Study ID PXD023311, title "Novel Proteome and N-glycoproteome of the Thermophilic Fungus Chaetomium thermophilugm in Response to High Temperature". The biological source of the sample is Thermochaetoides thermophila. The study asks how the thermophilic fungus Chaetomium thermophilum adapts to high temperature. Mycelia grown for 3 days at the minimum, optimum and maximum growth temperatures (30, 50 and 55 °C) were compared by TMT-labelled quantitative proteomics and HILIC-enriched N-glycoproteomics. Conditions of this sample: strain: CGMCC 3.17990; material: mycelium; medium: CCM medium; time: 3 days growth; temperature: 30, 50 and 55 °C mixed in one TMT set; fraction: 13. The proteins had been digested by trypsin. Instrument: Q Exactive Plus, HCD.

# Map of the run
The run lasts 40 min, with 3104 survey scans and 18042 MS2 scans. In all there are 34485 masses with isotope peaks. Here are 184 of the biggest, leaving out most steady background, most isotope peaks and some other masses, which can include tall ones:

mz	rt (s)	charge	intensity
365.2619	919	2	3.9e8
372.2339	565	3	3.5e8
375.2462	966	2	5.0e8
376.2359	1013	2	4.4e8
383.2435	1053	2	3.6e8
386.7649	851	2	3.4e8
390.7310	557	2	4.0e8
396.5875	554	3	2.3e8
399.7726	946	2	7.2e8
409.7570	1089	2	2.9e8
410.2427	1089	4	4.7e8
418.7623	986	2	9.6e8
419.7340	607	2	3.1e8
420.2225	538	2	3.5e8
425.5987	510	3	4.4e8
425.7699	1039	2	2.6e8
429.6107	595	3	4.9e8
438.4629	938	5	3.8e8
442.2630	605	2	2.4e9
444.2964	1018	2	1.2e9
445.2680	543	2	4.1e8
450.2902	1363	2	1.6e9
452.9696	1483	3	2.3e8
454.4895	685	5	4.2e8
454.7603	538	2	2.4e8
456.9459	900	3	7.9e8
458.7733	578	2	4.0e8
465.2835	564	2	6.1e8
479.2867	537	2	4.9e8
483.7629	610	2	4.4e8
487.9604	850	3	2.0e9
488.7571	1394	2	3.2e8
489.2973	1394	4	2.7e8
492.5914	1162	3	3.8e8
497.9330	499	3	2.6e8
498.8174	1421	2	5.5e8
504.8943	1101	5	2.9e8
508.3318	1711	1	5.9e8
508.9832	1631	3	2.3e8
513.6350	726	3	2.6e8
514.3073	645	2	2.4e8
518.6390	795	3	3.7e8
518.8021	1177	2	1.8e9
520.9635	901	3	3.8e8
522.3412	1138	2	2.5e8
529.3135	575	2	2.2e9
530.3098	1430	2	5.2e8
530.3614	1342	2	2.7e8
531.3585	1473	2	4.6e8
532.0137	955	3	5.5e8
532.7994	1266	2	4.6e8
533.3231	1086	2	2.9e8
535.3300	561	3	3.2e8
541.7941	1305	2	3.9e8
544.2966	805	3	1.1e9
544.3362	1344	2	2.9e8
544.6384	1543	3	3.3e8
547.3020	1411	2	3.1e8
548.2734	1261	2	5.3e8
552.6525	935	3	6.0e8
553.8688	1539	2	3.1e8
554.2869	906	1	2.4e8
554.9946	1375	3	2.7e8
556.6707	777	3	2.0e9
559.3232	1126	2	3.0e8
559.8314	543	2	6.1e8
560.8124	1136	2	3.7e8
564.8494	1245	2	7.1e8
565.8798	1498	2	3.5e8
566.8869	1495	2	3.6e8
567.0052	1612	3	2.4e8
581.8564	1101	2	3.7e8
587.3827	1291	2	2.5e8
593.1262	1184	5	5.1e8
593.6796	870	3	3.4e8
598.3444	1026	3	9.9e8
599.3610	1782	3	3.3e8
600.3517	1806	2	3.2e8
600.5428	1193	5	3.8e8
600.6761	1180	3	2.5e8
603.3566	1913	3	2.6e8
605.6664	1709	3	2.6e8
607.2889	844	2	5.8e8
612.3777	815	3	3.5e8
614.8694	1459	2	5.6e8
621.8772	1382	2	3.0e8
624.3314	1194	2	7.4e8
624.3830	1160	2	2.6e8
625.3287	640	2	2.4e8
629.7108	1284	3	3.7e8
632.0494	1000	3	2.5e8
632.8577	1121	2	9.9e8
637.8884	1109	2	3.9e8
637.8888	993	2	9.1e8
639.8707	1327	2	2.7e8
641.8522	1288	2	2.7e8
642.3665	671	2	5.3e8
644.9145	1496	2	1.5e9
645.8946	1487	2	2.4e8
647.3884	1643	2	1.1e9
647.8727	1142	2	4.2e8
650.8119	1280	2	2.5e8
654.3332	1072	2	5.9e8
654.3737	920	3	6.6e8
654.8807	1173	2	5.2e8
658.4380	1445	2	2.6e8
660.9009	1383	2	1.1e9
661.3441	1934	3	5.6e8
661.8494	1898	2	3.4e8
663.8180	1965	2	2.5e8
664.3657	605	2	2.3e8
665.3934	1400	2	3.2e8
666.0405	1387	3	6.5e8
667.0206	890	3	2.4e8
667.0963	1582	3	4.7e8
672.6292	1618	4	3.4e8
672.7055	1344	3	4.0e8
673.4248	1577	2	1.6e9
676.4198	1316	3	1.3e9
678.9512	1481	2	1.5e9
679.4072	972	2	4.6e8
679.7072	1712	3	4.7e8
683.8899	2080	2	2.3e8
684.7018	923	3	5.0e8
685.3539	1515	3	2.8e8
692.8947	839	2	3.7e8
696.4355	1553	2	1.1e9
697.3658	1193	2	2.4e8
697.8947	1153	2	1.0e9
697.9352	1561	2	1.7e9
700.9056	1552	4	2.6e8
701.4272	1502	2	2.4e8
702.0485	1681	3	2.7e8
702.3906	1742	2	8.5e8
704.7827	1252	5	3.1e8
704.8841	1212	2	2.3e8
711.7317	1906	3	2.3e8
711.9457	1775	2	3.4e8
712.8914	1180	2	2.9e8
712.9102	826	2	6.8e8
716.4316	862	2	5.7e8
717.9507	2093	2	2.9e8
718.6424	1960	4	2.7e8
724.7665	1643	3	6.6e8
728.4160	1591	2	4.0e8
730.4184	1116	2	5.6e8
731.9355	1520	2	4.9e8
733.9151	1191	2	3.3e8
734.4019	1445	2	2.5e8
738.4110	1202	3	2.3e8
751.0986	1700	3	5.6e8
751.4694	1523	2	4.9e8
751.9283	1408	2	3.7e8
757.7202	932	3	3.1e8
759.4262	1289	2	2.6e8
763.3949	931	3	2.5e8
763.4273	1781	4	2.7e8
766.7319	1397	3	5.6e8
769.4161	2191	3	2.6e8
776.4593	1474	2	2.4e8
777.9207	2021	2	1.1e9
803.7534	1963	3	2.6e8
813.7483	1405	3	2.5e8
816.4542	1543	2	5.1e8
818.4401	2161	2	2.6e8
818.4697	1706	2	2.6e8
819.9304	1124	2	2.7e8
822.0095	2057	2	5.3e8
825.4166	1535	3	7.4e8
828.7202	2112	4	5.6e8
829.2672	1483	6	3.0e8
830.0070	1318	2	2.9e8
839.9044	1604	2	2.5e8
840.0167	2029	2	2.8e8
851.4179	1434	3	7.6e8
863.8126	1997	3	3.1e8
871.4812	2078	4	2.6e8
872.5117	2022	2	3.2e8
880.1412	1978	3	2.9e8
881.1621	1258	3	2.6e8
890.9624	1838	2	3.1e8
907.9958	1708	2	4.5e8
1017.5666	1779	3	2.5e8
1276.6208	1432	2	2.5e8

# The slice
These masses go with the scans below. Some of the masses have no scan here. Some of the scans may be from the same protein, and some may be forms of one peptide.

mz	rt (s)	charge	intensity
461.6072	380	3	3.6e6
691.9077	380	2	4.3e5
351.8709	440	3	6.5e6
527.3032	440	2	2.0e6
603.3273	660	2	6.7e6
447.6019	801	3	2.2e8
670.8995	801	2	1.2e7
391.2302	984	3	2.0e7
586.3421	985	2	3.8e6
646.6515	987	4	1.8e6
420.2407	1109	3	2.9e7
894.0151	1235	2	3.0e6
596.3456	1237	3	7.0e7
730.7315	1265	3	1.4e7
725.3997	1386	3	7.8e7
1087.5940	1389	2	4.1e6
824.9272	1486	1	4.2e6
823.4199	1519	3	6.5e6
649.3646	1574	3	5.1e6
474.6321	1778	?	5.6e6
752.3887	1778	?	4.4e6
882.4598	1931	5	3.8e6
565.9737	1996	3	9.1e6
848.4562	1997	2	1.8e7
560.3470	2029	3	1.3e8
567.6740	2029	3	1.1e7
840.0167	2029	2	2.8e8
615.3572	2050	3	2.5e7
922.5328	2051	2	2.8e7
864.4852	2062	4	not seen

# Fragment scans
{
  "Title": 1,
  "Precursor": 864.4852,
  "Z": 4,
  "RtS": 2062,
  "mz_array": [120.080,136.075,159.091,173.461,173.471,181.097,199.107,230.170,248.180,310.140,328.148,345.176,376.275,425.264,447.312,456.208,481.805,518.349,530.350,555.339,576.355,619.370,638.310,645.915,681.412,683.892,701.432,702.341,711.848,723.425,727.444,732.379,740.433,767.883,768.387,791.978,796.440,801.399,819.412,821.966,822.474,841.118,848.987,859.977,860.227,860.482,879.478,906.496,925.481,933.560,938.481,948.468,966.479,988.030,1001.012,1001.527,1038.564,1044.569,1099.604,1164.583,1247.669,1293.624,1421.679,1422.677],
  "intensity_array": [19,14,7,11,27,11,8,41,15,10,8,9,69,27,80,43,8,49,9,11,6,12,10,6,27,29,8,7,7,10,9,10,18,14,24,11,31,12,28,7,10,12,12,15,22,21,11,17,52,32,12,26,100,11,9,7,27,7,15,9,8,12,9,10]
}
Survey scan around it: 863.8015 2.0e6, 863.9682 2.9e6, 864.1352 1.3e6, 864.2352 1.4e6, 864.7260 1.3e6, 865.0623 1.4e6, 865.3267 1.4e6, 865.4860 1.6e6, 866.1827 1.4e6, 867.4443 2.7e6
Best hit: [+229.1629]-FK[+229.1629]DIFQELYDNEYK[+229.1629]PLFEAK[+229.1629] as its M+1 isotope
Match confidence: near certain
From: Isocitrate dehydrogenase [NADP] (CTHT_0046180, G0S9K2, Chaetomium thermophilum)
Fragment matches: y1 (376.275), y2 (447.312), y3 (576.355), y4 (723.425), y6 (933.560), y7²⁺ (645.915), y8²⁺ (727.444), y10²⁺ (848.987), y11²⁺ (906.496), y12²⁺ (988.030), y13²⁺ (1044.569), b3²⁺ (425.264), b4²⁺ (481.805), b5²⁺ (555.339), b6²⁺ (619.370), b7²⁺ (683.892), b8²⁺ (740.433), b9²⁺ (821.966), b10²⁺ (879.478), b12²⁺ (1001.012), b14³⁺ (841.118), precursor-NH3⁴⁺ (859.977), imm. F (120.080), imm. Y (136.075), intact tag (230.170), b9²⁺ isotope (822.474), precursor-NH3⁴⁺ isotope (860.227), precursor-NH3⁴⁺ 2nd isotope (860.482)

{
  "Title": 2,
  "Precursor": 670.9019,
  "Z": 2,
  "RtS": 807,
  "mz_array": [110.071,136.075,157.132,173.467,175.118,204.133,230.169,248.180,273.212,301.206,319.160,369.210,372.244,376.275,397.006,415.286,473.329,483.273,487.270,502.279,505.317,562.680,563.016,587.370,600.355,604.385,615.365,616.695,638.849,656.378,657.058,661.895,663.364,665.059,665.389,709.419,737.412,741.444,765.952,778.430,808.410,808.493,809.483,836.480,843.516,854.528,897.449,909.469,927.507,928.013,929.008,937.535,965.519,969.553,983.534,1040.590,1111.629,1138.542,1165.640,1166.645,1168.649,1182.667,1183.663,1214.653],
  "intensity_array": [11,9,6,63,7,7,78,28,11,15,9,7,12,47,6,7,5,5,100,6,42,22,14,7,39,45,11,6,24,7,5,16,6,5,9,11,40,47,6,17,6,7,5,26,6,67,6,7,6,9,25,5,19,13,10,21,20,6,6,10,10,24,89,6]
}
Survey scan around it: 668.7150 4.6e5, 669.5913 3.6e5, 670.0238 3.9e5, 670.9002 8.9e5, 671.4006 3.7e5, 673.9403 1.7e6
Best hit: [+229.1629]-AADLHVEK[+229.1629]
Match confidence: near certain
From: Uncharacterized protein (CTHT_0002640, G0RZE1, Chaetomium thermophilum)
Fragment matches: y1 (376.275), y2 (505.317), y3 (604.385), y4 (741.444), y5 (854.528), y6 (969.553), y7 (1040.590), b1 (301.206), b2 (372.244), b3 (487.270), b4 (600.355), b5 (737.412), b5²⁺ (369.210), b6 (836.480), b7 (965.519), a1 (273.212), a5 (709.419), precursor-H2O²⁺ (661.895), imm. H (110.071), intact tag (230.169)

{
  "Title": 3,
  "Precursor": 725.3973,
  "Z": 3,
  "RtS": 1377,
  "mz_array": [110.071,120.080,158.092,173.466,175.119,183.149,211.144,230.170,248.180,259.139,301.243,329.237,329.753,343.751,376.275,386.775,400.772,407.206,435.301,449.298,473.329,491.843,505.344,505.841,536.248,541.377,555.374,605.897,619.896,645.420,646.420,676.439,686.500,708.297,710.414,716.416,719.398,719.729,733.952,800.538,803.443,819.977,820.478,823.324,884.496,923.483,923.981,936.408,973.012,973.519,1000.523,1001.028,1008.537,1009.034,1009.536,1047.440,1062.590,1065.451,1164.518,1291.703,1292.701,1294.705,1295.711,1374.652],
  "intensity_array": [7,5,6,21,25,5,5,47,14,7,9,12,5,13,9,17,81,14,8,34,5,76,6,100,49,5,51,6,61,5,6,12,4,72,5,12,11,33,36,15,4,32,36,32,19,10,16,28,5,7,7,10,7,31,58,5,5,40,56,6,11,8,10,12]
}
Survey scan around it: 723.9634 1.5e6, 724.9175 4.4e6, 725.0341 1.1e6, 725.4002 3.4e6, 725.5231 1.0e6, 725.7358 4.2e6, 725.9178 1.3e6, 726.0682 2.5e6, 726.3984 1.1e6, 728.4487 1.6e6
Best hit: [+229.1629]-VK[+229.1629]NPIVELDGDEMTR
Match confidence: near certain
From: Isocitrate dehydrogenase [NADP] (CTHT_0046180, G0S9K2, Chaetomium thermophilum)
Fragment matches: y1 (175.119), y3 (407.206), y4 (536.248), y6 (708.297), y7 (823.324), y8 (936.408), y9 (1065.451), y10 (1164.518), y12 (1374.652), y14²⁺ (923.483), b1 (329.237), b2 (686.500), b2²⁺ (343.751), b3 (800.538), b3²⁺ (400.772), b4²⁺ (449.298), b5²⁺ (505.841), b6²⁺ (555.374), b7²⁺ (619.896), b8²⁺ (676.439), b9²⁺ (733.952), b11²⁺ (819.977), b12²⁺ (884.496), y1-NH3 (158.092), y2-NH3 (259.139), y9-H2O (1047.440), a1 (301.243), precursor-H2O³⁺ (719.398), precursor-NH3³⁺ (719.729), PI-CO internal (183.149), PI internal (211.144), intact tag (230.170), b11²⁺ isotope (820.478), y14²⁺ isotope (923.981)

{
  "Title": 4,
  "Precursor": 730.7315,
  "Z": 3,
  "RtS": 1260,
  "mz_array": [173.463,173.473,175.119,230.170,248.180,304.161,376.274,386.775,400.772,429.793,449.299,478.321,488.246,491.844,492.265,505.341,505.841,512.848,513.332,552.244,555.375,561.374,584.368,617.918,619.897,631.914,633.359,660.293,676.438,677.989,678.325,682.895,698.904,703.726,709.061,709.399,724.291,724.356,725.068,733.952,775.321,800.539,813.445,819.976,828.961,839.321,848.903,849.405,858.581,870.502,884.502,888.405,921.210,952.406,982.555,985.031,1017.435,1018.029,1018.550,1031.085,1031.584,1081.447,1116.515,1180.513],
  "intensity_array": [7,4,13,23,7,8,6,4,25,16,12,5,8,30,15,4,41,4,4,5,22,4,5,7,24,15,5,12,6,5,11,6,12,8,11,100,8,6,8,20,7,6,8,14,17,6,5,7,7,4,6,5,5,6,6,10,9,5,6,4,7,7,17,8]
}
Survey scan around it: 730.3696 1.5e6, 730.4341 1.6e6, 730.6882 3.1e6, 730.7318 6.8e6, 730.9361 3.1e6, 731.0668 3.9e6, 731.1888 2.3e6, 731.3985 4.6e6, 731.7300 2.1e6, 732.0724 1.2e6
Against scan 3, the neutral mass is about 16.00 Da heavier. The peaks in common include scan 3's b5²⁺, b6²⁺, b7²⁺, b8²⁺, b9²⁺, b11²⁺, b12²⁺ and y1. Shifted by that mass: that scan's y4 to 552.244, y6 to 724.291, y7 to 839.321, y8 to 952.406, y9 to 1081.447.
Best hit: [+229.1629]-VK[+229.1629]NPIVELDGDEM[+15.9949]TR
Match confidence: near certain
From: Isocitrate dehydrogenase [NADP] (CTHT_0046180, G0S9K2, Chaetomium thermophilum)
Fragment matches: y1 (175.119), y4 (552.244), y6 (724.291), y7 (839.321), y8 (952.406), y9 (1081.447), y10 (1180.513), b3 (800.539), b3²⁺ (400.772), b4²⁺ (449.299), b5²⁺ (505.841), b6²⁺ (555.375), b7²⁺ (619.897), b8²⁺ (676.438), b9²⁺ (733.952), b11²⁺ (819.976), b12²⁺ (884.502), y4-CH4SO (488.246), y6-CH4SO (660.293), y7-CH4SO (775.321), y8-CH4SO (888.405), y10-CH4SO (1116.515), precursor-CH4SO³⁺ (709.399), intact tag (230.170)

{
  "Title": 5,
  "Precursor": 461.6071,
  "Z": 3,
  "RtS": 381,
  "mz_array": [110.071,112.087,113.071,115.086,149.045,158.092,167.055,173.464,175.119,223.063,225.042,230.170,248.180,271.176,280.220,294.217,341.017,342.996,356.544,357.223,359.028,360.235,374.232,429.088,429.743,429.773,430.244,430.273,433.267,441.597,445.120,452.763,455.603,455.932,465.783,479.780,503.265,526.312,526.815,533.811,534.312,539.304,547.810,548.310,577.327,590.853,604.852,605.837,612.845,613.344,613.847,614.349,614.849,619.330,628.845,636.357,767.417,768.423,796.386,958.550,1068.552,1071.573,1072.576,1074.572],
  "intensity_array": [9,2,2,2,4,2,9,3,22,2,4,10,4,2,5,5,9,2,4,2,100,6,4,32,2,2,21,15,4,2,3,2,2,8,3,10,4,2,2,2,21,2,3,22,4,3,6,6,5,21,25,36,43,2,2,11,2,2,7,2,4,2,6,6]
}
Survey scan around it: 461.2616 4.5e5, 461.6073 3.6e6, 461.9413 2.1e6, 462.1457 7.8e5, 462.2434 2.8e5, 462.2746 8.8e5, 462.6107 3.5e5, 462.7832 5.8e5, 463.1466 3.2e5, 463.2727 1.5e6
Best hit: [+229.1629]-K[+229.1629]C[+57.0215]PGGHLR
Match confidence: near certain
From: C2H2-type domain-containing protein (CTHT_0054450, G0SBQ9, Chaetomium thermophilum)
Fragment matches: y1 (175.119), y5 (539.304), y6 (636.357), y7 (796.386), b1²⁺ (294.217), b2²⁺ (374.232), b5 (958.550), b5²⁺ (479.780), b6²⁺ (548.310), b7²⁺ (604.852), y1-NH3 (158.092), y2-NH3 (271.176), y6-NH3 (619.330), precursor-H2O³⁺ (455.603), precursor-NH3³⁺ (455.932), imm. H (110.071), imm. R-NH3 (112.087), intact tag (230.170)

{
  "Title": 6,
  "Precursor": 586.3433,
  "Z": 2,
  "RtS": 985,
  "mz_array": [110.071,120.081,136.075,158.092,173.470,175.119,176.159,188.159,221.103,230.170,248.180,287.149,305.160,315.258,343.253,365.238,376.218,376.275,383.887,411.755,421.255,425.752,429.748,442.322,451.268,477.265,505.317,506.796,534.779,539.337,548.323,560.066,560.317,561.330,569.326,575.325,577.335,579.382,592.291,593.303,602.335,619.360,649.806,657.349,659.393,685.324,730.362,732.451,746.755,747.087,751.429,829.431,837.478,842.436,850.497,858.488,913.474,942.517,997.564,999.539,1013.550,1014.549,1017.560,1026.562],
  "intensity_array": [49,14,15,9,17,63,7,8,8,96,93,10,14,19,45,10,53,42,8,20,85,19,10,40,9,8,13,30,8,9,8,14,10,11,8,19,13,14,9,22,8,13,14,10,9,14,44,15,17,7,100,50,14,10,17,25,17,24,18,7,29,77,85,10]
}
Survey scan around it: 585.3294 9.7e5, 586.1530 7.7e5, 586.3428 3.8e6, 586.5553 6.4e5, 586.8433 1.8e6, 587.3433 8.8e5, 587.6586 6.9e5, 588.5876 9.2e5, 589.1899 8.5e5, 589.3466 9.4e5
Best hit: [+229.1629]-LVHGDVFR
Match confidence: near certain
From: Transmembrane 9 superfamily member (CTHT_0037530, G0S7Z3, Chaetomium thermophilum)
Fragment matches: y1 (175.119), y3 (421.255), y5 (593.303), y6 (730.362), y7 (829.431), b1 (343.253), b2 (442.322), b3 (579.382), b5 (751.429), b5²⁺ (376.218), b6 (850.497), b6²⁺ (425.752), b7 (997.564), y1-NH3 (158.092), y2-NH3 (305.160), a1 (315.258), precursor-H2O²⁺ (577.335), imm. H (110.071), imm. F (120.081), intact tag (230.170)

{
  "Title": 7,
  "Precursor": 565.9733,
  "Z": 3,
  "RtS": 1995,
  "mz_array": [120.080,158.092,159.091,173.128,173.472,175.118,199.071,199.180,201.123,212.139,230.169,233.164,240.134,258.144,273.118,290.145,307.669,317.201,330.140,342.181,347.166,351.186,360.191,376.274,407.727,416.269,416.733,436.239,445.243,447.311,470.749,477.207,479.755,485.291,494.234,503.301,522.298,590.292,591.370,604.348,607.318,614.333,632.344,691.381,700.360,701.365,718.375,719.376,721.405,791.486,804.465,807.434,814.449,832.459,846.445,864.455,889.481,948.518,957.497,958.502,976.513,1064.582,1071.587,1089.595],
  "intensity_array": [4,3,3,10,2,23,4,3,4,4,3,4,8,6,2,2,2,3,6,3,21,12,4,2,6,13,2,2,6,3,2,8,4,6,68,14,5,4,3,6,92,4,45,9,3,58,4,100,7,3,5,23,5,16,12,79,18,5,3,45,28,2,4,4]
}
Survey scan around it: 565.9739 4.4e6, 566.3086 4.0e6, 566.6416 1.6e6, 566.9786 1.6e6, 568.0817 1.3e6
Best hit: [+229.1629]-SVSESLGSILFGDR
Match confidence: near certain
From: Transmembrane 9 superfamily member (CTHT_0037530, G0S7Z3, Chaetomium thermophilum)
Fragment matches: y1 (175.118), y2 (290.145), y3 (347.166), y4 (494.234), y5 (607.318), y7 (807.434), y8 (864.455), b1 (317.201), b2 (416.269), b3 (503.301), b4 (632.344), b5 (719.376), b6 (832.459), b7 (889.481), b8 (976.513), b9 (1089.595), y1-NH3 (158.092), y2-NH3 (273.118), y3-NH3 (330.140), y4-NH3 (477.207), y5-NH3 (590.292), y8-H2O (846.445), b3-H2O (485.291), b4-H2O (614.333), b5-H2O (701.365), b6-H2O (814.449), b8-H2O (958.502), b9-H2O (1071.587), a4 (604.348), a5 (691.381), a6 (804.465), a8 (948.518), SL-CO internal (173.128), SL internal (201.123), SLG-H2O internal (240.134), SLG internal (258.144), imm. F (120.080), intact tag (230.169)

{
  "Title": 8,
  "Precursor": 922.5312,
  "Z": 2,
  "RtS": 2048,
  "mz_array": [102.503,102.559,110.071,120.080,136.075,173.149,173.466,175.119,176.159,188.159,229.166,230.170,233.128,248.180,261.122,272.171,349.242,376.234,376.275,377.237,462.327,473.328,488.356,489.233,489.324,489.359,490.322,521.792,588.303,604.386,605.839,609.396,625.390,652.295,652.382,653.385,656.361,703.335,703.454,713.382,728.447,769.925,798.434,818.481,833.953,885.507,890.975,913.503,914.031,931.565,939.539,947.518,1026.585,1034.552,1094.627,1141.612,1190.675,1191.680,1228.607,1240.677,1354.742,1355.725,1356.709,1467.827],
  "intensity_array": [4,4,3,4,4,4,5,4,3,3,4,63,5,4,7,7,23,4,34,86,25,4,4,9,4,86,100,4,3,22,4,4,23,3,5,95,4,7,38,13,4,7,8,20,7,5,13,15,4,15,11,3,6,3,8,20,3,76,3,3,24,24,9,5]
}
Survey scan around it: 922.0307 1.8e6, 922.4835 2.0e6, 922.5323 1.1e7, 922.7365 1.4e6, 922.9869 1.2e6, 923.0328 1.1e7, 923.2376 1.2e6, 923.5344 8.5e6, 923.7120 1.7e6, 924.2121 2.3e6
Best hit: [+229.1629]-FIYPYLDVDLK[+229.1629]
Match confidence: near certain
From: Isocitrate dehydrogenase [NADP] (CTHT_0046180, G0S9K2, Chaetomium thermophilum)
Fragment matches: y1 (376.275), y2 (489.359), y3 (604.386), y4 (703.454), y5 (818.481), y6 (931.565), y7 (1094.627), y8 (1191.680), y9 (1354.742), y10 (1467.827), b1 (377.237), b2 (490.322), b3 (653.385), b5 (913.503), b6 (1026.585), b7 (1141.612), b8 (1240.677), a1 (349.242), a2 (462.327), a3 (625.390), a5 (885.507), YP-CO internal (233.128), YP internal (261.122), PYLD internal (489.233), PYLDV internal (588.303), imm. F (120.080), imm. Y (136.075), intact tag (230.170)

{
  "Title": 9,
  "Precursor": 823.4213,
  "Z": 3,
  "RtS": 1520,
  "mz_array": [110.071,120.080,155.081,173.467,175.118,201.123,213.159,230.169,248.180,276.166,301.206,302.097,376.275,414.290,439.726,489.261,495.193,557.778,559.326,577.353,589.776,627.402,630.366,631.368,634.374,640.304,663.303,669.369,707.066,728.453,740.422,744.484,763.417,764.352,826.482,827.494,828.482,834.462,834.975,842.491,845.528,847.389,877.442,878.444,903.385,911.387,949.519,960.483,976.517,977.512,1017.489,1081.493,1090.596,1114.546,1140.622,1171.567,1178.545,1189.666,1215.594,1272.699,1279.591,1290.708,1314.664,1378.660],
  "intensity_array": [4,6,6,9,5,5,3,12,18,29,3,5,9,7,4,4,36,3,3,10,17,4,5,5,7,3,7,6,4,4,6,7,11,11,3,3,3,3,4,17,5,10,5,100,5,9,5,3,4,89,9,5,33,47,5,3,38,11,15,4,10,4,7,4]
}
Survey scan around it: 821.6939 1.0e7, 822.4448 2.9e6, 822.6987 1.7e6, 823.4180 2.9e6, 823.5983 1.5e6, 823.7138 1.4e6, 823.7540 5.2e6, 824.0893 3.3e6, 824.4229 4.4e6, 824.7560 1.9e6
Best hit: [+229.1629]-ALYGEDVIVTPGIM[+15.9949]TGNTDTR
Match confidence: near certain
From: Peptidase M20 dimerisation domain-containing protein (CTHT_0031810, G0S4V5, Chaetomium thermophilum)
Fragment matches: y1 (175.118), y2 (276.166), y6 (663.303), y7 (764.352), y8 (911.387), y10 (1081.493), y11 (1178.545), y11²⁺ (589.776), y12 (1279.591), y12²⁺ (640.304), y13 (1378.660), b1 (301.206), b2 (414.290), b3 (577.353), b4 (634.374), b5 (763.417), b6 (878.444), b7 (977.512), b8 (1090.596), b9 (1189.666), b10 (1290.708), y8-CH4SO (847.389), y10-CH4SO (1017.489), y11-CH4SO (1114.546), y11-CH4SO²⁺ (557.778), y12-CH4SO (1215.594), y13-CH4SO (1314.664), b10-H2O (1272.699), a7 (949.519), PG internal (155.081), VT internal (201.123), VI internal (213.159), GED internal (302.097), intact tag (230.169)

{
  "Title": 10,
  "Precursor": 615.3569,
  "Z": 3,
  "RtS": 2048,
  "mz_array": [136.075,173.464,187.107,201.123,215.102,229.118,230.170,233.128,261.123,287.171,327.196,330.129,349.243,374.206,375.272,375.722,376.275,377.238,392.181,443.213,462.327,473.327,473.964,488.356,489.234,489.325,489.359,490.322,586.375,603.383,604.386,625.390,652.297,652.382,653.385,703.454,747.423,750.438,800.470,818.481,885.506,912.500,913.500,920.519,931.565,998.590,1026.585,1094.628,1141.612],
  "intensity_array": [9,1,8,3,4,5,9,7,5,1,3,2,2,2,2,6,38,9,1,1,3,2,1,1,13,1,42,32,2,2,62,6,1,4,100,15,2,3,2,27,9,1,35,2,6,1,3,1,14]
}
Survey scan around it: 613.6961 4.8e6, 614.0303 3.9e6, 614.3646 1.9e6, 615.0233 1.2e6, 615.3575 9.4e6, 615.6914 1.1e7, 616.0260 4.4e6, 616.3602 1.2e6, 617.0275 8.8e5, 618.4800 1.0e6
The same neutral mass as scan 8, in a different charge state and at about the same time. The peaks in common include scan 8's b7, y1, y2, y3, y4, y5, y6 and y7.
Best hit: [+229.1629]-FIYPYLDVDLK[+229.1629]
Match confidence: near certain
From: Isocitrate dehydrogenase [NADP] (CTHT_0046180, G0S9K2, Chaetomium thermophilum)
Fragment matches: y1 (376.275), y2 (489.359), y3 (604.386), y4 (703.454), y5 (818.481), y6 (931.565), y7 (1094.628), b1 (377.238), b2 (490.322), b3 (653.385), b4 (750.438), b5 (913.500), b6 (1026.585), b7 (1141.612), y3-H2O (586.375), y5-H2O (800.470), a1 (349.243), a2 (462.327), a3 (625.390), a5 (885.506), a6 (998.590), DV-CO internal (187.107), LD-CO internal (201.123), DV internal (215.102), LD internal (229.118), YP-CO internal (233.128), YP internal (261.123), DVD internal (330.129), IYP internal (374.206), YLD internal (392.181), LDVD internal (443.213), PYLD internal (489.234), imm. Y (136.075), intact tag (230.170)

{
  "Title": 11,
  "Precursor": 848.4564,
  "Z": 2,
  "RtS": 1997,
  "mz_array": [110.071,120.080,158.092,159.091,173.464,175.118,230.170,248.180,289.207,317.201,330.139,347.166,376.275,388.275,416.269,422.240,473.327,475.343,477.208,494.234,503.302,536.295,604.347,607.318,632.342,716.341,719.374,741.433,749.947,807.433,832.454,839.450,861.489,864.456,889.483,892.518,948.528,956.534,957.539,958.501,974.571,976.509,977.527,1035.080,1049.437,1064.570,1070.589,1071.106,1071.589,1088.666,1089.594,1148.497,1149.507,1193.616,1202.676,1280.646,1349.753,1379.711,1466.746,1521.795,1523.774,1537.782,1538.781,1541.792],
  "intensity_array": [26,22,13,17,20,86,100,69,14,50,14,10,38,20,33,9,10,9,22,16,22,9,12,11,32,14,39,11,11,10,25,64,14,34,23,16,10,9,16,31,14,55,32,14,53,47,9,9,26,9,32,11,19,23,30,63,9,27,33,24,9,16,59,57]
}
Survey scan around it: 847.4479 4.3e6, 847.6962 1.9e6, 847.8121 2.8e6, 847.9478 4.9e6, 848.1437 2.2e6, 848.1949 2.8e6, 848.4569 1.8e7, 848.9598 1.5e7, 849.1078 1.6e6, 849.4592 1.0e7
The same neutral mass as scan 7, in a different charge state and at about the same time. The peaks in common include that scan's b8, b9, y1, y3, y4, y5, y7 and y8.
Best hit: [+229.1629]-SVSESLGSILFGDR
Match confidence: near certain
From: Transmembrane 9 superfamily member (CTHT_0037530, G0S7Z3, Chaetomium thermophilum)
Fragment matches: y1 (175.118), y3 (347.166), y4 (494.234), y5 (607.318), y7 (807.433), y8 (864.456), y10 (1064.570), y11 (1193.616), y12 (1280.646), y13 (1379.711), b1 (317.201), b2 (416.269), b3 (503.302), b4 (632.342), b5 (719.374), b6 (832.454), b7 (889.483), b8 (976.509), b9 (1089.594), b10 (1202.676), b11 (1349.753), b13 (1521.795), y1-NH3 (158.092), y3-NH3 (330.139), y4-NH3 (477.208), b8-H2O (958.501), b9-H2O (1071.589), a1 (289.207), a2 (388.275), a4 (604.347), a7 (861.489), precursor-H2O²⁺ (839.450), imm. F (120.080), intact tag (230.170)

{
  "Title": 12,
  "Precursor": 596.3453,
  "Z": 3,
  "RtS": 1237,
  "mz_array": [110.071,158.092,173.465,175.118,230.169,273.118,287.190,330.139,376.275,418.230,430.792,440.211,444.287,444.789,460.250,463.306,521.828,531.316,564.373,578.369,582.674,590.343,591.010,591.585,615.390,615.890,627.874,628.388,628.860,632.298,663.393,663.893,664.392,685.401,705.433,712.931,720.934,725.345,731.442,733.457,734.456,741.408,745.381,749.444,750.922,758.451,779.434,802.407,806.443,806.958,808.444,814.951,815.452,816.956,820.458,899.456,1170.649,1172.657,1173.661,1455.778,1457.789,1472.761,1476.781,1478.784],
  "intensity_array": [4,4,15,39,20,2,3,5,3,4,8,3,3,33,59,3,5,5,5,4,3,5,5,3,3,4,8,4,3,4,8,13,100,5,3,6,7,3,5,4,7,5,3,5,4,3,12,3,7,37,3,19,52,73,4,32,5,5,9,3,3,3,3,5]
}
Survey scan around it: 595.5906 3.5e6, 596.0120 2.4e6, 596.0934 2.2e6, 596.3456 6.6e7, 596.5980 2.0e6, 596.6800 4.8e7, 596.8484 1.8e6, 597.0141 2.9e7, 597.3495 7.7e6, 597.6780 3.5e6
Best hit: [+229.1629]-GMLK[+229.1629]PGLGDIGDR
Match confidence: near certain
From: uracil phosphoribosyltransferase (CTHT_0026710, G0S6M2, Chaetomium thermophilum)
Fragment matches: y1 (175.118), y4 (460.250), y6 (632.298), y7 (745.381), y8 (802.407), y9 (899.456), y10²⁺ (628.860), y11²⁺ (685.401), y12²⁺ (750.922), b1 (287.190), b2 (418.230), b3 (531.316), b4²⁺ (444.789), b6²⁺ (521.828), b7²⁺ (578.369), b9²⁺ (664.392), b10²⁺ (720.934), b11²⁺ (749.444), b12²⁺ (806.958), y1-NH3 (158.092), y2-NH3 (273.118), y3-NH3 (330.139), precursor-H2O³⁺ (590.343), PGLGD internal (440.211), intact tag (230.169)

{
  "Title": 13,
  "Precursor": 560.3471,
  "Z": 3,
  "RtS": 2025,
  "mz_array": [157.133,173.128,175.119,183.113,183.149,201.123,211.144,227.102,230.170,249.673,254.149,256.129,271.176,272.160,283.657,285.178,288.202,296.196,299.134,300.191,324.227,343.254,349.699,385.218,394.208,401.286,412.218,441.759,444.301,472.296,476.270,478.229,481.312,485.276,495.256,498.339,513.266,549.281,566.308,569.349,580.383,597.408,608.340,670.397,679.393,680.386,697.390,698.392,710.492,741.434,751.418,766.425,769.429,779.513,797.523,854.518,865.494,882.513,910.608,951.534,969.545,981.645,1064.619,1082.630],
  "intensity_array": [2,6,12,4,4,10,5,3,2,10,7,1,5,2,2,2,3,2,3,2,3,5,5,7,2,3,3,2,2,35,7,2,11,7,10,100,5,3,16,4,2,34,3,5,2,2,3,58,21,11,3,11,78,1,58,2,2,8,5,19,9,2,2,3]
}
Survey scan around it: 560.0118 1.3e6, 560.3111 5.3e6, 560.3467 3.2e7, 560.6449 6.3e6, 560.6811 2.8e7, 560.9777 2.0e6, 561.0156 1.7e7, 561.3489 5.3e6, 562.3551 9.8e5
Best hit: [+229.1629]-LEPEAISLVPILR
Match confidence: near certain
From: uracil phosphoribosyltransferase (CTHT_0026710, G0S6M2, Chaetomium thermophilum)
Fragment matches: y1 (175.119), y2 (288.202), y3 (401.286), y4 (498.339), y4²⁺ (249.673), y5 (597.408), y6 (710.492), y7 (797.523), y8 (910.608), y9 (981.645), b1 (343.254), b2 (472.296), b3 (569.349), b4 (698.392), b5 (769.429), b6 (882.513), b7 (969.545), b8 (1082.630), y2-NH3 (271.176), y4-NH3 (481.312), y5-NH3 (580.383), y7-H2O (779.513), b4-H2O (680.386), b5-H2O (751.418), b7-H2O (951.534), b8-H2O (1064.619), a2 (444.301), a4 (670.397), a5 (741.434), a6 (854.518), IS-CO internal (173.128), IS-H2O internal (183.113), PI-CO internal (183.149), IS internal (201.123), PI internal (211.144), EP internal (227.102), AIS-H2O internal (254.149), AIS internal (272.160), SLV internal (300.191), PIL internal (324.227), intact tag (230.170)

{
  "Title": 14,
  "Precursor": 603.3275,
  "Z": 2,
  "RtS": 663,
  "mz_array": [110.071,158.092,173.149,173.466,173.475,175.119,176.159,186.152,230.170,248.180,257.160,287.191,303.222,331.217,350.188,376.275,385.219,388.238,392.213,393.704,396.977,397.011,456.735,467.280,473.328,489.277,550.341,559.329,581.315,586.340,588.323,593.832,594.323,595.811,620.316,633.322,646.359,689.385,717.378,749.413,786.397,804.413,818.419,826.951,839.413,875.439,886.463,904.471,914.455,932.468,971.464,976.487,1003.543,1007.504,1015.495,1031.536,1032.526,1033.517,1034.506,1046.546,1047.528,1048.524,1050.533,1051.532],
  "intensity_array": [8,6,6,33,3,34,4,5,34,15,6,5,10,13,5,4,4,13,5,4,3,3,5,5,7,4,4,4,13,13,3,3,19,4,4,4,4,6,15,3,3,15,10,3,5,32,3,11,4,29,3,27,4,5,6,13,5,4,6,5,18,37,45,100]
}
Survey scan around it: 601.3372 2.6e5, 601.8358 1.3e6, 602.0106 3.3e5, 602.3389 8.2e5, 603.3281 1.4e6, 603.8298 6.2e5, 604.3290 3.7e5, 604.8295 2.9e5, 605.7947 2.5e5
Best hit: [+229.1629]-TGPTMSQVR
Match confidence: near certain
From: MARVEL domain-containing protein (CTHT_0051290, G0SDC5, Chaetomium thermophilum)
Fragment matches: y1 (175.119), y4 (489.277), y5 (620.316), y7 (818.419), y8 (875.439), b1 (331.217), b2 (388.238), b4 (586.340), b5 (717.378), b6 (804.413), b7 (932.468), b8 (1031.536), y1-NH3 (158.092), y2-NH3 (257.160), y3-NH3 (385.219), b3-H2O (467.280), b6-H2O (786.397), b7-H2O (914.455), a1 (303.222), a5 (689.385), a7 (904.471), a8 (1003.543), precursor-H2O²⁺ (594.323), intact tag (230.170)

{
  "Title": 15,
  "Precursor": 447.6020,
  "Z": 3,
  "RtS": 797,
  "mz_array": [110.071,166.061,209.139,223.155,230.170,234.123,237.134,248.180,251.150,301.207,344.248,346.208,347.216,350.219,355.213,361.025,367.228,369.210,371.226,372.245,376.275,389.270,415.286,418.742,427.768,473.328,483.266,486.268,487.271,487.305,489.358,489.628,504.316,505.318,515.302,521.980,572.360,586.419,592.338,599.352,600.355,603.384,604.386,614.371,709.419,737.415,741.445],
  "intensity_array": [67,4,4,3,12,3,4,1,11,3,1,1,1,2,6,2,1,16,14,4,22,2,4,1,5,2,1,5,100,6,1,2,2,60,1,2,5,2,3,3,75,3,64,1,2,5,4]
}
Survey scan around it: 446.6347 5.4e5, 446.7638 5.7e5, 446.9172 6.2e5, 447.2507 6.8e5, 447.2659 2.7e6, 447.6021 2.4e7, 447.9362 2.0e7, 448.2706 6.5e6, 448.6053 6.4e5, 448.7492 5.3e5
The same neutral mass as scan 2, at another charge and at about the same time. Recurring here: that scan's b3, b4, b5, b5²⁺, y1, y2, y3 and y4.
Best hit: [+229.1629]-AADLHVEK[+229.1629]
Match confidence: near certain
From: Uncharacterized protein (CTHT_0002640, G0RZE1, Chaetomium thermophilum)
Fragment matches: y1 (376.275), y2 (505.318), y3 (604.386), y4 (741.445), y4²⁺ (371.226), y5²⁺ (427.768), b1 (301.207), b2 (372.245), b3 (487.271), b4 (600.355), b5 (737.415), b5²⁺ (369.210), b6²⁺ (418.742), b7²⁺ (483.266), y2-H2O (487.305), a2 (344.248), a4 (572.360), a5 (709.419), HV-CO internal (209.139), LH-CO internal (223.155), HV internal (237.134), LH internal (251.150), LHV internal (350.219), imm. H (110.071), intact tag (230.170)

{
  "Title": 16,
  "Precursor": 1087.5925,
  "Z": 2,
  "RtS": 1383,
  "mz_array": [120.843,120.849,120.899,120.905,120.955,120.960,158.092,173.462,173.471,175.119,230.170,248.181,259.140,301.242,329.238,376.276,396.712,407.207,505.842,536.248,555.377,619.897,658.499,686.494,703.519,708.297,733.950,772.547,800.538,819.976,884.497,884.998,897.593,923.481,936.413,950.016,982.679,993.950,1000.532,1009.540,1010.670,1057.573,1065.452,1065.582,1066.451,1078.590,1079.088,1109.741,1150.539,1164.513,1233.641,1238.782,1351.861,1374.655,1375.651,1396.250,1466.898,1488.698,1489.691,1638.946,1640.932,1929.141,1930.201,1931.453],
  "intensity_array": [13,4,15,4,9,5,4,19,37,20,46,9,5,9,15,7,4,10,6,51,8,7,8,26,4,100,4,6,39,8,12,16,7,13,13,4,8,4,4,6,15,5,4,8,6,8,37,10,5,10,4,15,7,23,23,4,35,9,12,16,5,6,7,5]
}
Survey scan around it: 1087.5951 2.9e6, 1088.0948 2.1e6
The same neutral mass as scan 3, at another charge and at about the same time. The peaks in common include scan 3's y3, y4, y6, y8, y9, y10, y12 and y14²⁺.
Best hit: [+229.1629]-VK[+229.1629]NPIVELDGDEMTR
Match confidence: near certain
From: Isocitrate dehydrogenase [NADP] (CTHT_0046180, G0S9K2, Chaetomium thermophilum)
Fragment matches: y1 (175.119), y3 (407.207), y4 (536.248), y6 (708.297), y8 (936.413), y9 (1065.452), y10 (1164.513), y12 (1374.655), y13 (1488.698), y14²⁺ (923.481), b1 (329.238), b2 (686.494), b3 (800.538), b4 (897.593), b5 (1010.670), b6 (1109.741), b7 (1238.782), b7²⁺ (619.897), b8 (1351.861), b9 (1466.898), b9²⁺ (733.950), b11 (1638.946), b11²⁺ (819.976), b12²⁺ (884.497), b13²⁺ (950.016), b14²⁺ (1000.532), y1-NH3 (158.092), y2-NH3 (259.140), a1 (301.242), a2 (658.499), a3 (772.547), a5 (982.679), precursor-H2O²⁺ (1078.590), precursor-NH3²⁺ (1079.088), intact tag (230.170), b12²⁺ isotope (884.998), y12 isotope (1375.651), y13 isotope (1489.691)

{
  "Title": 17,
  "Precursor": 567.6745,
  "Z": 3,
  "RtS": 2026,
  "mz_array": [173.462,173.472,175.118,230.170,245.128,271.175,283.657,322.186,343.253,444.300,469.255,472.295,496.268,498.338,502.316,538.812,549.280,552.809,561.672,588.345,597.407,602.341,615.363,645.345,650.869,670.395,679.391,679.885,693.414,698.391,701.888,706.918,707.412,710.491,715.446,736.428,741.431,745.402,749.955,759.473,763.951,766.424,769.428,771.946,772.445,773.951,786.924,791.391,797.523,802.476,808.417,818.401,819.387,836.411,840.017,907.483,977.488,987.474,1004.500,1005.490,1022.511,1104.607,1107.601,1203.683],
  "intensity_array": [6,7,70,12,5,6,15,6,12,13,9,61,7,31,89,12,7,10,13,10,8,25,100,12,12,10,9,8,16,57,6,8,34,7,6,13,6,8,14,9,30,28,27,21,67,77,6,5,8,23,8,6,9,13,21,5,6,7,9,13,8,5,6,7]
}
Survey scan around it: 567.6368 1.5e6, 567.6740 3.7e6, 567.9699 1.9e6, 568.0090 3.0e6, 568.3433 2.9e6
Best hit: unidentified

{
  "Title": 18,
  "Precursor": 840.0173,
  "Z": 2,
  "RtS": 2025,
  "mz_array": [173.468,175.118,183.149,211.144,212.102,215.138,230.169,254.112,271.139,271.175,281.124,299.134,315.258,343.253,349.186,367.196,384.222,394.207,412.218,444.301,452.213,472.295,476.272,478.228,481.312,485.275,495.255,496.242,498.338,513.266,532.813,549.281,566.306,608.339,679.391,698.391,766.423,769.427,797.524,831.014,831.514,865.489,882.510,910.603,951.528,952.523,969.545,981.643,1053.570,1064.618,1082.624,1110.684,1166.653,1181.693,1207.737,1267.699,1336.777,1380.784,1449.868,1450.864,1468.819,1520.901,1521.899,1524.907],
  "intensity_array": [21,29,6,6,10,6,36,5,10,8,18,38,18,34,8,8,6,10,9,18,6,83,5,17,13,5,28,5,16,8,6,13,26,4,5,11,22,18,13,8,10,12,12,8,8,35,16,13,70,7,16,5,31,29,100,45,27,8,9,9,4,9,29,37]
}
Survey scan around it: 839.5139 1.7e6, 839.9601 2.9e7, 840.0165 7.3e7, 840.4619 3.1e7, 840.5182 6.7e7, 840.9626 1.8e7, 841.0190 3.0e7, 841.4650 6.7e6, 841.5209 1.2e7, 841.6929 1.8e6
Same neutral mass as scan 13, at another charge and at about the same time. Shared peaks include that scan's b6, b7, b8, y1, y4, y7, y8 and y9.
Best hit: [+229.1629]-LEPEAISLVPILR
Match confidence: near certain
From: uracil phosphoribosyltransferase (CTHT_0026710, G0S6M2, Chaetomium thermophilum)
Fragment matches: y1 (175.118), y4 (498.338), y7 (797.524), y8 (910.603), y9 (981.643), y10 (1110.684), y11 (1207.737), y12 (1336.777), b1 (343.253), b2 (472.295), b4 (698.391), b5 (769.427), b6 (882.510), b7 (969.545), b8 (1082.624), b9 (1181.693), y2-NH3 (271.175), y4-NH3 (481.312), b7-H2O (951.528), b8-H2O (1064.618), a1 (315.258), a2 (444.301), precursor-H2O²⁺ (831.014), PI-CO internal (183.149), PI internal (211.144), intact tag (230.169), precursor-H2O²⁺ isotope (831.514)

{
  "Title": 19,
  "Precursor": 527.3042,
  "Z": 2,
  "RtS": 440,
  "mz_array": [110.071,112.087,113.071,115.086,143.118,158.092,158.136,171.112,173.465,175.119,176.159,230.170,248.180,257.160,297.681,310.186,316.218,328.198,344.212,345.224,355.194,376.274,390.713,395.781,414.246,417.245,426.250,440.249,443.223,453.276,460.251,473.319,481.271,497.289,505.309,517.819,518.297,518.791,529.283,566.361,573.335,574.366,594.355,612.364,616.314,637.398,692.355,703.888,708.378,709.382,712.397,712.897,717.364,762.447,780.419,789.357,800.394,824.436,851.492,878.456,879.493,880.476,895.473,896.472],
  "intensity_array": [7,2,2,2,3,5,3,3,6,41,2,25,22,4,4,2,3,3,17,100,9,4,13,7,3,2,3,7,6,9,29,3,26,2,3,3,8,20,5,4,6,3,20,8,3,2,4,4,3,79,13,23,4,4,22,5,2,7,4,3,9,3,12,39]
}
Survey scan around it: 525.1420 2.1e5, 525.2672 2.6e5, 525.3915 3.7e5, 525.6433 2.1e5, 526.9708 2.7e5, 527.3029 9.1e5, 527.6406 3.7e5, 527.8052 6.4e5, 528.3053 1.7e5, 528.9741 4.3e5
Best hit: [+229.1629]-NHLN[+0.9840]AVR
Match confidence: near certain
From: Peptidase M20 dimerisation domain-containing protein (CTHT_0031810, G0S4V5, Chaetomium thermophilum)
Fragment matches: y1 (175.119), y3 (345.224), y4 (460.251), y5 (573.335), b1 (344.212), b2 (481.271), b3 (594.355), b4 (709.382), b4²⁺ (355.194), b5 (780.419), b5²⁺ (390.713), b6 (879.493), b6²⁺ (440.249), y1-NH3 (158.092), y2-NH3 (257.160), y3-NH3 (328.198), y4-NH3 (443.223), b4-NH3 (692.355), a1 (316.218), a2 (453.276), a3 (566.361), a6 (851.492), precursor-H2O²⁺ (518.297), precursor-NH3²⁺ (518.791), AV-CO internal (143.118), AV internal (171.112), imm. H (110.071), imm. R-NH3 (112.087), intact tag (230.170)

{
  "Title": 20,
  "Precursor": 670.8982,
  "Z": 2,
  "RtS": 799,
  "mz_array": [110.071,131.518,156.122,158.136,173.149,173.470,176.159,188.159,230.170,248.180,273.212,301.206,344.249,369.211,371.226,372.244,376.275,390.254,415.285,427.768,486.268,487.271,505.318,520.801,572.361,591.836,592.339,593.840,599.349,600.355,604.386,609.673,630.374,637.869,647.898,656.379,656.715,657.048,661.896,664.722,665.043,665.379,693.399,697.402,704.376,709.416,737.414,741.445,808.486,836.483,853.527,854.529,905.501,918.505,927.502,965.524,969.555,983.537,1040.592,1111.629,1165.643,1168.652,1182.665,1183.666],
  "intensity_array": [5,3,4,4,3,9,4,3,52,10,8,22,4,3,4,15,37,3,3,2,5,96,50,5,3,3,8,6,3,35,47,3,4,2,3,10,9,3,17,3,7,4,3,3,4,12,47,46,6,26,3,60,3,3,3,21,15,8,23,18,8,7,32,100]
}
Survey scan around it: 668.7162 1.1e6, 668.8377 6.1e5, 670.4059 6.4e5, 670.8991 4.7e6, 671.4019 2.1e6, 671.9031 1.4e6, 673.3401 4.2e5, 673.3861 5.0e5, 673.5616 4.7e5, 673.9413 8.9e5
Same neutral mass as scan 15, at another charge and at about the same time. The peaks in common include that scan's b5, b5²⁺, y1, y2, y3, y4, y4²⁺ and y5²⁺.
Best hit: [+229.1629]-AADLHVEK[+229.1629]
Match confidence: near certain
From: Uncharacterized protein (CTHT_0002640, G0RZE1, Chaetomium thermophilum)
Fragment matches: y1 (376.275), y2 (505.318), y3 (604.386), y4 (741.445), y4²⁺ (371.226), y5 (854.529), y5²⁺ (427.768), y6 (969.555), y7 (1040.592), y7²⁺ (520.801), b1 (301.206), b2 (372.244), b3 (487.271), b4 (600.355), b5 (737.414), b5²⁺ (369.211), b6 (836.483), b7 (965.524), a1 (273.212), a2 (344.249), a4 (572.361), a5 (709.416), a6 (808.486), precursor-H2O²⁺ (661.896), imm. H (110.071), intact tag (230.170)

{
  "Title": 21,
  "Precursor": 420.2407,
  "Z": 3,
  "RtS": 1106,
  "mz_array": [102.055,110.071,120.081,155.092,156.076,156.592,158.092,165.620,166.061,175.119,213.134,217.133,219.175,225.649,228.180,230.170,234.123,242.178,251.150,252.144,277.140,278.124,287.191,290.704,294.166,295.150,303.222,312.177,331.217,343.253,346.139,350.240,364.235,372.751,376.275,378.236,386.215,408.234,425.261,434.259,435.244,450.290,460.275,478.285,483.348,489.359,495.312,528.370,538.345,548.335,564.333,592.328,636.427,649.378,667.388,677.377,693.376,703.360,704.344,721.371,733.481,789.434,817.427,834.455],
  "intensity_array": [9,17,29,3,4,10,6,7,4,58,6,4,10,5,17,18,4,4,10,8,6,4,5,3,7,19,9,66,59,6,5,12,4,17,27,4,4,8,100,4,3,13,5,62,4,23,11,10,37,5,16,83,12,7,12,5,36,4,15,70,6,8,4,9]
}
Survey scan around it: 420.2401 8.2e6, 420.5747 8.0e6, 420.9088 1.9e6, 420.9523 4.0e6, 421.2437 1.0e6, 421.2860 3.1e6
Best hit: [+229.1629]-TFNELIHR
Match confidence: near certain
From: 5-demethoxyubiquinone hydroxylase, mitochondrial (COQ7, G0S9I3, Chaetomium thermophilum)
Fragment matches: y1 (175.119), y2 (312.177), y2²⁺ (156.592), y3 (425.261), y3²⁺ (213.134), y4 (538.345), y5 (667.388), b1 (331.217), b2 (478.285), b3 (592.328), b4 (721.371), b5 (834.455), y1-NH3 (158.092), y2-H2O (294.166), y2-NH3 (295.150), y3-NH3 (408.234), y5-H2O (649.378), b2-H2O (460.275), b4-H2O (703.360), b4-NH3 (704.344), b5-NH3 (817.427), a1 (303.222), a2 (450.290), a3 (564.333), a4 (693.376), IH internal (251.150), LIH internal (364.235), imm. E (102.055), imm. H (110.071), imm. F (120.081), intact tag (230.170)

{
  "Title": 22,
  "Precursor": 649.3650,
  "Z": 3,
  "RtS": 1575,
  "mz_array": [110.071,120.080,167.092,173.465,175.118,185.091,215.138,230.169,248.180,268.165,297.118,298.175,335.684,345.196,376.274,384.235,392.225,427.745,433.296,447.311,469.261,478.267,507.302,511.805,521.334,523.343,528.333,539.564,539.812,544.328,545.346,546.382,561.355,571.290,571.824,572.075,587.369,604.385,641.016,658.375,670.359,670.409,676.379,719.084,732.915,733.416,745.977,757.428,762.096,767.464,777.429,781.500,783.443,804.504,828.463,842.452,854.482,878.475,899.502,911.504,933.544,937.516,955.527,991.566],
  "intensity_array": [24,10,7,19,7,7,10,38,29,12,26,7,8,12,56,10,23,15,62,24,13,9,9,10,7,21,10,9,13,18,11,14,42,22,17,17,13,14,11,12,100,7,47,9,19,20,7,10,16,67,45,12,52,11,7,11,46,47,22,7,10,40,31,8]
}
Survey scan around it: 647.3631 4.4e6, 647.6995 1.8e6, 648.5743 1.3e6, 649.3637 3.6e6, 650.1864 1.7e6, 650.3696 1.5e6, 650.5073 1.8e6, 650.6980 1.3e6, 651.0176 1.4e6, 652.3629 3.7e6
Best hit: [+229.1629]-DPEVLATLTTDQGK[+229.1629]
Match confidence: near certain
From: 26S proteasome regulatory subunit-like protein (CTHT_0003230, G0RZK0, Chaetomium thermophilum)
Fragment matches: y1 (376.274), y2 (433.296), y3 (561.355), y4 (676.379), y5 (777.429), y6 (878.475), y7 (991.566), b1 (345.196), b3 (571.290), b4 (670.359), b5 (783.443), b6 (854.482), b7 (955.527), y3-NH3 (544.328), y4-H2O (658.375), b7-H2O (937.516), TL internal (215.138), intact tag (230.169)

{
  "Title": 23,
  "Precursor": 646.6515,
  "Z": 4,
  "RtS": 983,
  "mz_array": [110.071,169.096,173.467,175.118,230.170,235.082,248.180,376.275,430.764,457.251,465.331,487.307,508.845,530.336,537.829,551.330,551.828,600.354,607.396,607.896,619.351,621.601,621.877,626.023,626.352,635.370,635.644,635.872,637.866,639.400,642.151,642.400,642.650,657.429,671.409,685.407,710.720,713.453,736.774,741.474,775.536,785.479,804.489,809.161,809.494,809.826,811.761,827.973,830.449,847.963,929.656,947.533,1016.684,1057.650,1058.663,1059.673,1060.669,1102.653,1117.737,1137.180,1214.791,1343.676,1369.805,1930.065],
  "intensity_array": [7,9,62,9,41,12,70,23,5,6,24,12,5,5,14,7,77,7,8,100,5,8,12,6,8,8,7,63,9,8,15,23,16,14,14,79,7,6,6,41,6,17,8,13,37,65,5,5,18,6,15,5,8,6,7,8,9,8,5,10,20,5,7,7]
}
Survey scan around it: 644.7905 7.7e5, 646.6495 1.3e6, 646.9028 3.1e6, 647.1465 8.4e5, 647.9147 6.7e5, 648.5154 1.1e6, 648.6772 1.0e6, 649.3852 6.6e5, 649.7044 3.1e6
Best hit: [+229.1629]-SEGK[+229.1629]LEPAVPTSPVK[+229.1629]K[+229.1629]
Match confidence: near certain
From: C2H2-type domain-containing protein (CTHT_0054450, G0SBQ9, Chaetomium thermophilum)
Fragment matches: y1 (376.275), y4 (929.656), y4²⁺ (465.331), y5 (1016.684), y5²⁺ (508.845), y6 (1117.737), y7 (1214.791), y7²⁺ (607.896), y8²⁺ (657.429), y10²⁺ (741.474), y14³⁺ (713.453), b4²⁺ (430.764), b5²⁺ (487.307), b6 (1102.653), b6²⁺ (551.828), b7²⁺ (600.354), b8²⁺ (635.872), b9 (1369.805), b9²⁺ (685.407), b12²⁺ (827.973), b15³⁺ (736.774), y14-H2O²⁺ (1060.669), precursor-H2O⁴⁺ (642.151), precursor-NH3⁴⁺ (642.400), PA internal (169.096), intact tag (230.170), precursor-NH3⁴⁺ isotope (642.650)

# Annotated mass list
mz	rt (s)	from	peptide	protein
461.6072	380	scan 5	[+229.1629]-K[+229.1629]C[+57.0215]PGGHLR	C2H2-type domain-containing protein (G0SBQ9)
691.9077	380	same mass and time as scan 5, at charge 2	[+229.1629]-K[+229.1629]C[+57.0215]PGGHLR	C2H2-type domain-containing protein (G0SBQ9)
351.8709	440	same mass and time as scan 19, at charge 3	[+229.1629]-NHLN[+0.9840]AVR	Peptidase M20 dimerisation domain-containing protein (G0S4V5)
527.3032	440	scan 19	[+229.1629]-NHLN[+0.9840]AVR	Peptidase M20 dimerisation domain-containing protein (G0S4V5)
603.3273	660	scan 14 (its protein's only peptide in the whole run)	[+229.1629]-TGPTMSQVR	MARVEL domain-containing protein (G0SDC5) (rests on one peptide)
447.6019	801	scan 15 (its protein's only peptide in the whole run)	[+229.1629]-AADLHVEK[+229.1629]	Uncharacterized protein (G0RZE1) (rests on one peptide)
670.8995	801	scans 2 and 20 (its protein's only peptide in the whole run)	[+229.1629]-AADLHVEK[+229.1629]	Uncharacterized protein (G0RZE1) (rests on one peptide)
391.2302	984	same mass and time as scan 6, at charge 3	[+229.1629]-LVHGDVFR	Transmembrane 9 superfamily member (G0S7Z3)
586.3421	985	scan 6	[+229.1629]-LVHGDVFR	Transmembrane 9 superfamily member (G0S7Z3)
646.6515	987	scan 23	[+229.1629]-SEGK[+229.1629]LEPAVPTSPVK[+229.1629]K[+229.1629]	C2H2-type domain-containing protein (G0SBQ9)
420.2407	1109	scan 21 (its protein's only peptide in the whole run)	[+229.1629]-TFNELIHR	COQ7 (rests on one peptide)
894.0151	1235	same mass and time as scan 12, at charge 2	[+229.1629]-GMLK[+229.1629]PGLGDIGDR	uracil phosphoribosyltransferase (G0S6M2)
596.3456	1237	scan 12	[+229.1629]-GMLK[+229.1629]PGLGDIGDR	uracil phosphoribosyltransferase (G0S6M2)
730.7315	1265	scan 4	[+229.1629]-VK[+229.1629]NPIVELDGDEM[+15.9949]TR	Isocitrate dehydrogenase [NADP] (G0S9K2)
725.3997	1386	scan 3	[+229.1629]-VK[+229.1629]NPIVELDGDEMTR	Isocitrate dehydrogenase [NADP] (G0S9K2)
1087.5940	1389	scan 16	[+229.1629]-VK[+229.1629]NPIVELDGDEMTR	Isocitrate dehydrogenase [NADP] (G0S9K2)
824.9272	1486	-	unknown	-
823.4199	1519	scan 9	[+229.1629]-ALYGEDVIVTPGIM[+15.9949]TGNTDTR	Peptidase M20 dimerisation domain-containing protein (G0S4V5)
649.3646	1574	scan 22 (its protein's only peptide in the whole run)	[+229.1629]-DPEVLATLTTDQGK[+229.1629]	26S proteasome regulatory subunit-like protein (G0RZK0) (rests on one peptide)
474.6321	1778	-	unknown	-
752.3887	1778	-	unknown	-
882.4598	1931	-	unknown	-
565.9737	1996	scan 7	[+229.1629]-SVSESLGSILFGDR	Transmembrane 9 superfamily member (G0S7Z3)
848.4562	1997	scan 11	[+229.1629]-SVSESLGSILFGDR	Transmembrane 9 superfamily member (G0S7Z3)
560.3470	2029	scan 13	[+229.1629]-LEPEAISLVPILR	uracil phosphoribosyltransferase (G0S6M2)
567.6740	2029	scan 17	unknown	-
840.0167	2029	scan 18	[+229.1629]-LEPEAISLVPILR	uracil phosphoribosyltransferase (G0S6M2)
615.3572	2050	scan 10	[+229.1629]-FIYPYLDVDLK[+229.1629]	Isocitrate dehydrogenase [NADP] (G0S9K2)
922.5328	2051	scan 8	[+229.1629]-FIYPYLDVDLK[+229.1629]	Isocitrate dehydrogenase [NADP] (G0S9K2)
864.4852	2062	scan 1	[+229.1629]-FK[+229.1629]DIFQELYDNEYK[+229.1629]PLFEAK[+229.1629] as its M+1 isotope	Isocitrate dehydrogenase [NADP] (G0S9K2)

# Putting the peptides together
- Scans 1, 3, 4, 8, 10 and 16: 3 peptides of Isocitrate dehydrogenase [NADP] (CTHT_0046180, G0S9K2, Chaetomium thermophilum). These scans cover residues 75-89, 99-109 and 291-310 of its 482 residues.
- Scans 5 and 23: 2 peptides of C2H2-type domain-containing protein (CTHT_0054450, G0SBQ9, Chaetomium thermophilum). These scans cover residues 457-472 and 556-563 of its 908 residues.
- Scans 6, 7 and 11: 2 peptides of Transmembrane 9 superfamily member (CTHT_0037530, G0S7Z3, Chaetomium thermophilum). These scans cover residues 83-96 and 332-339 of its 645 residues.
- Scans 9 and 19: 2 peptides of Peptidase M20 dimerisation domain-containing protein (CTHT_0031810, G0S4V5, Chaetomium thermophilum). These scans cover residues 511-531 and 569-575 of its 589 residues.
- Scans 12, 13 and 18: 2 peptides of uracil phosphoribosyltransferase (CTHT_0026710, G0S6M2, Chaetomium thermophilum). These scans cover residues 74-86 and 205-217 of its 224 residues.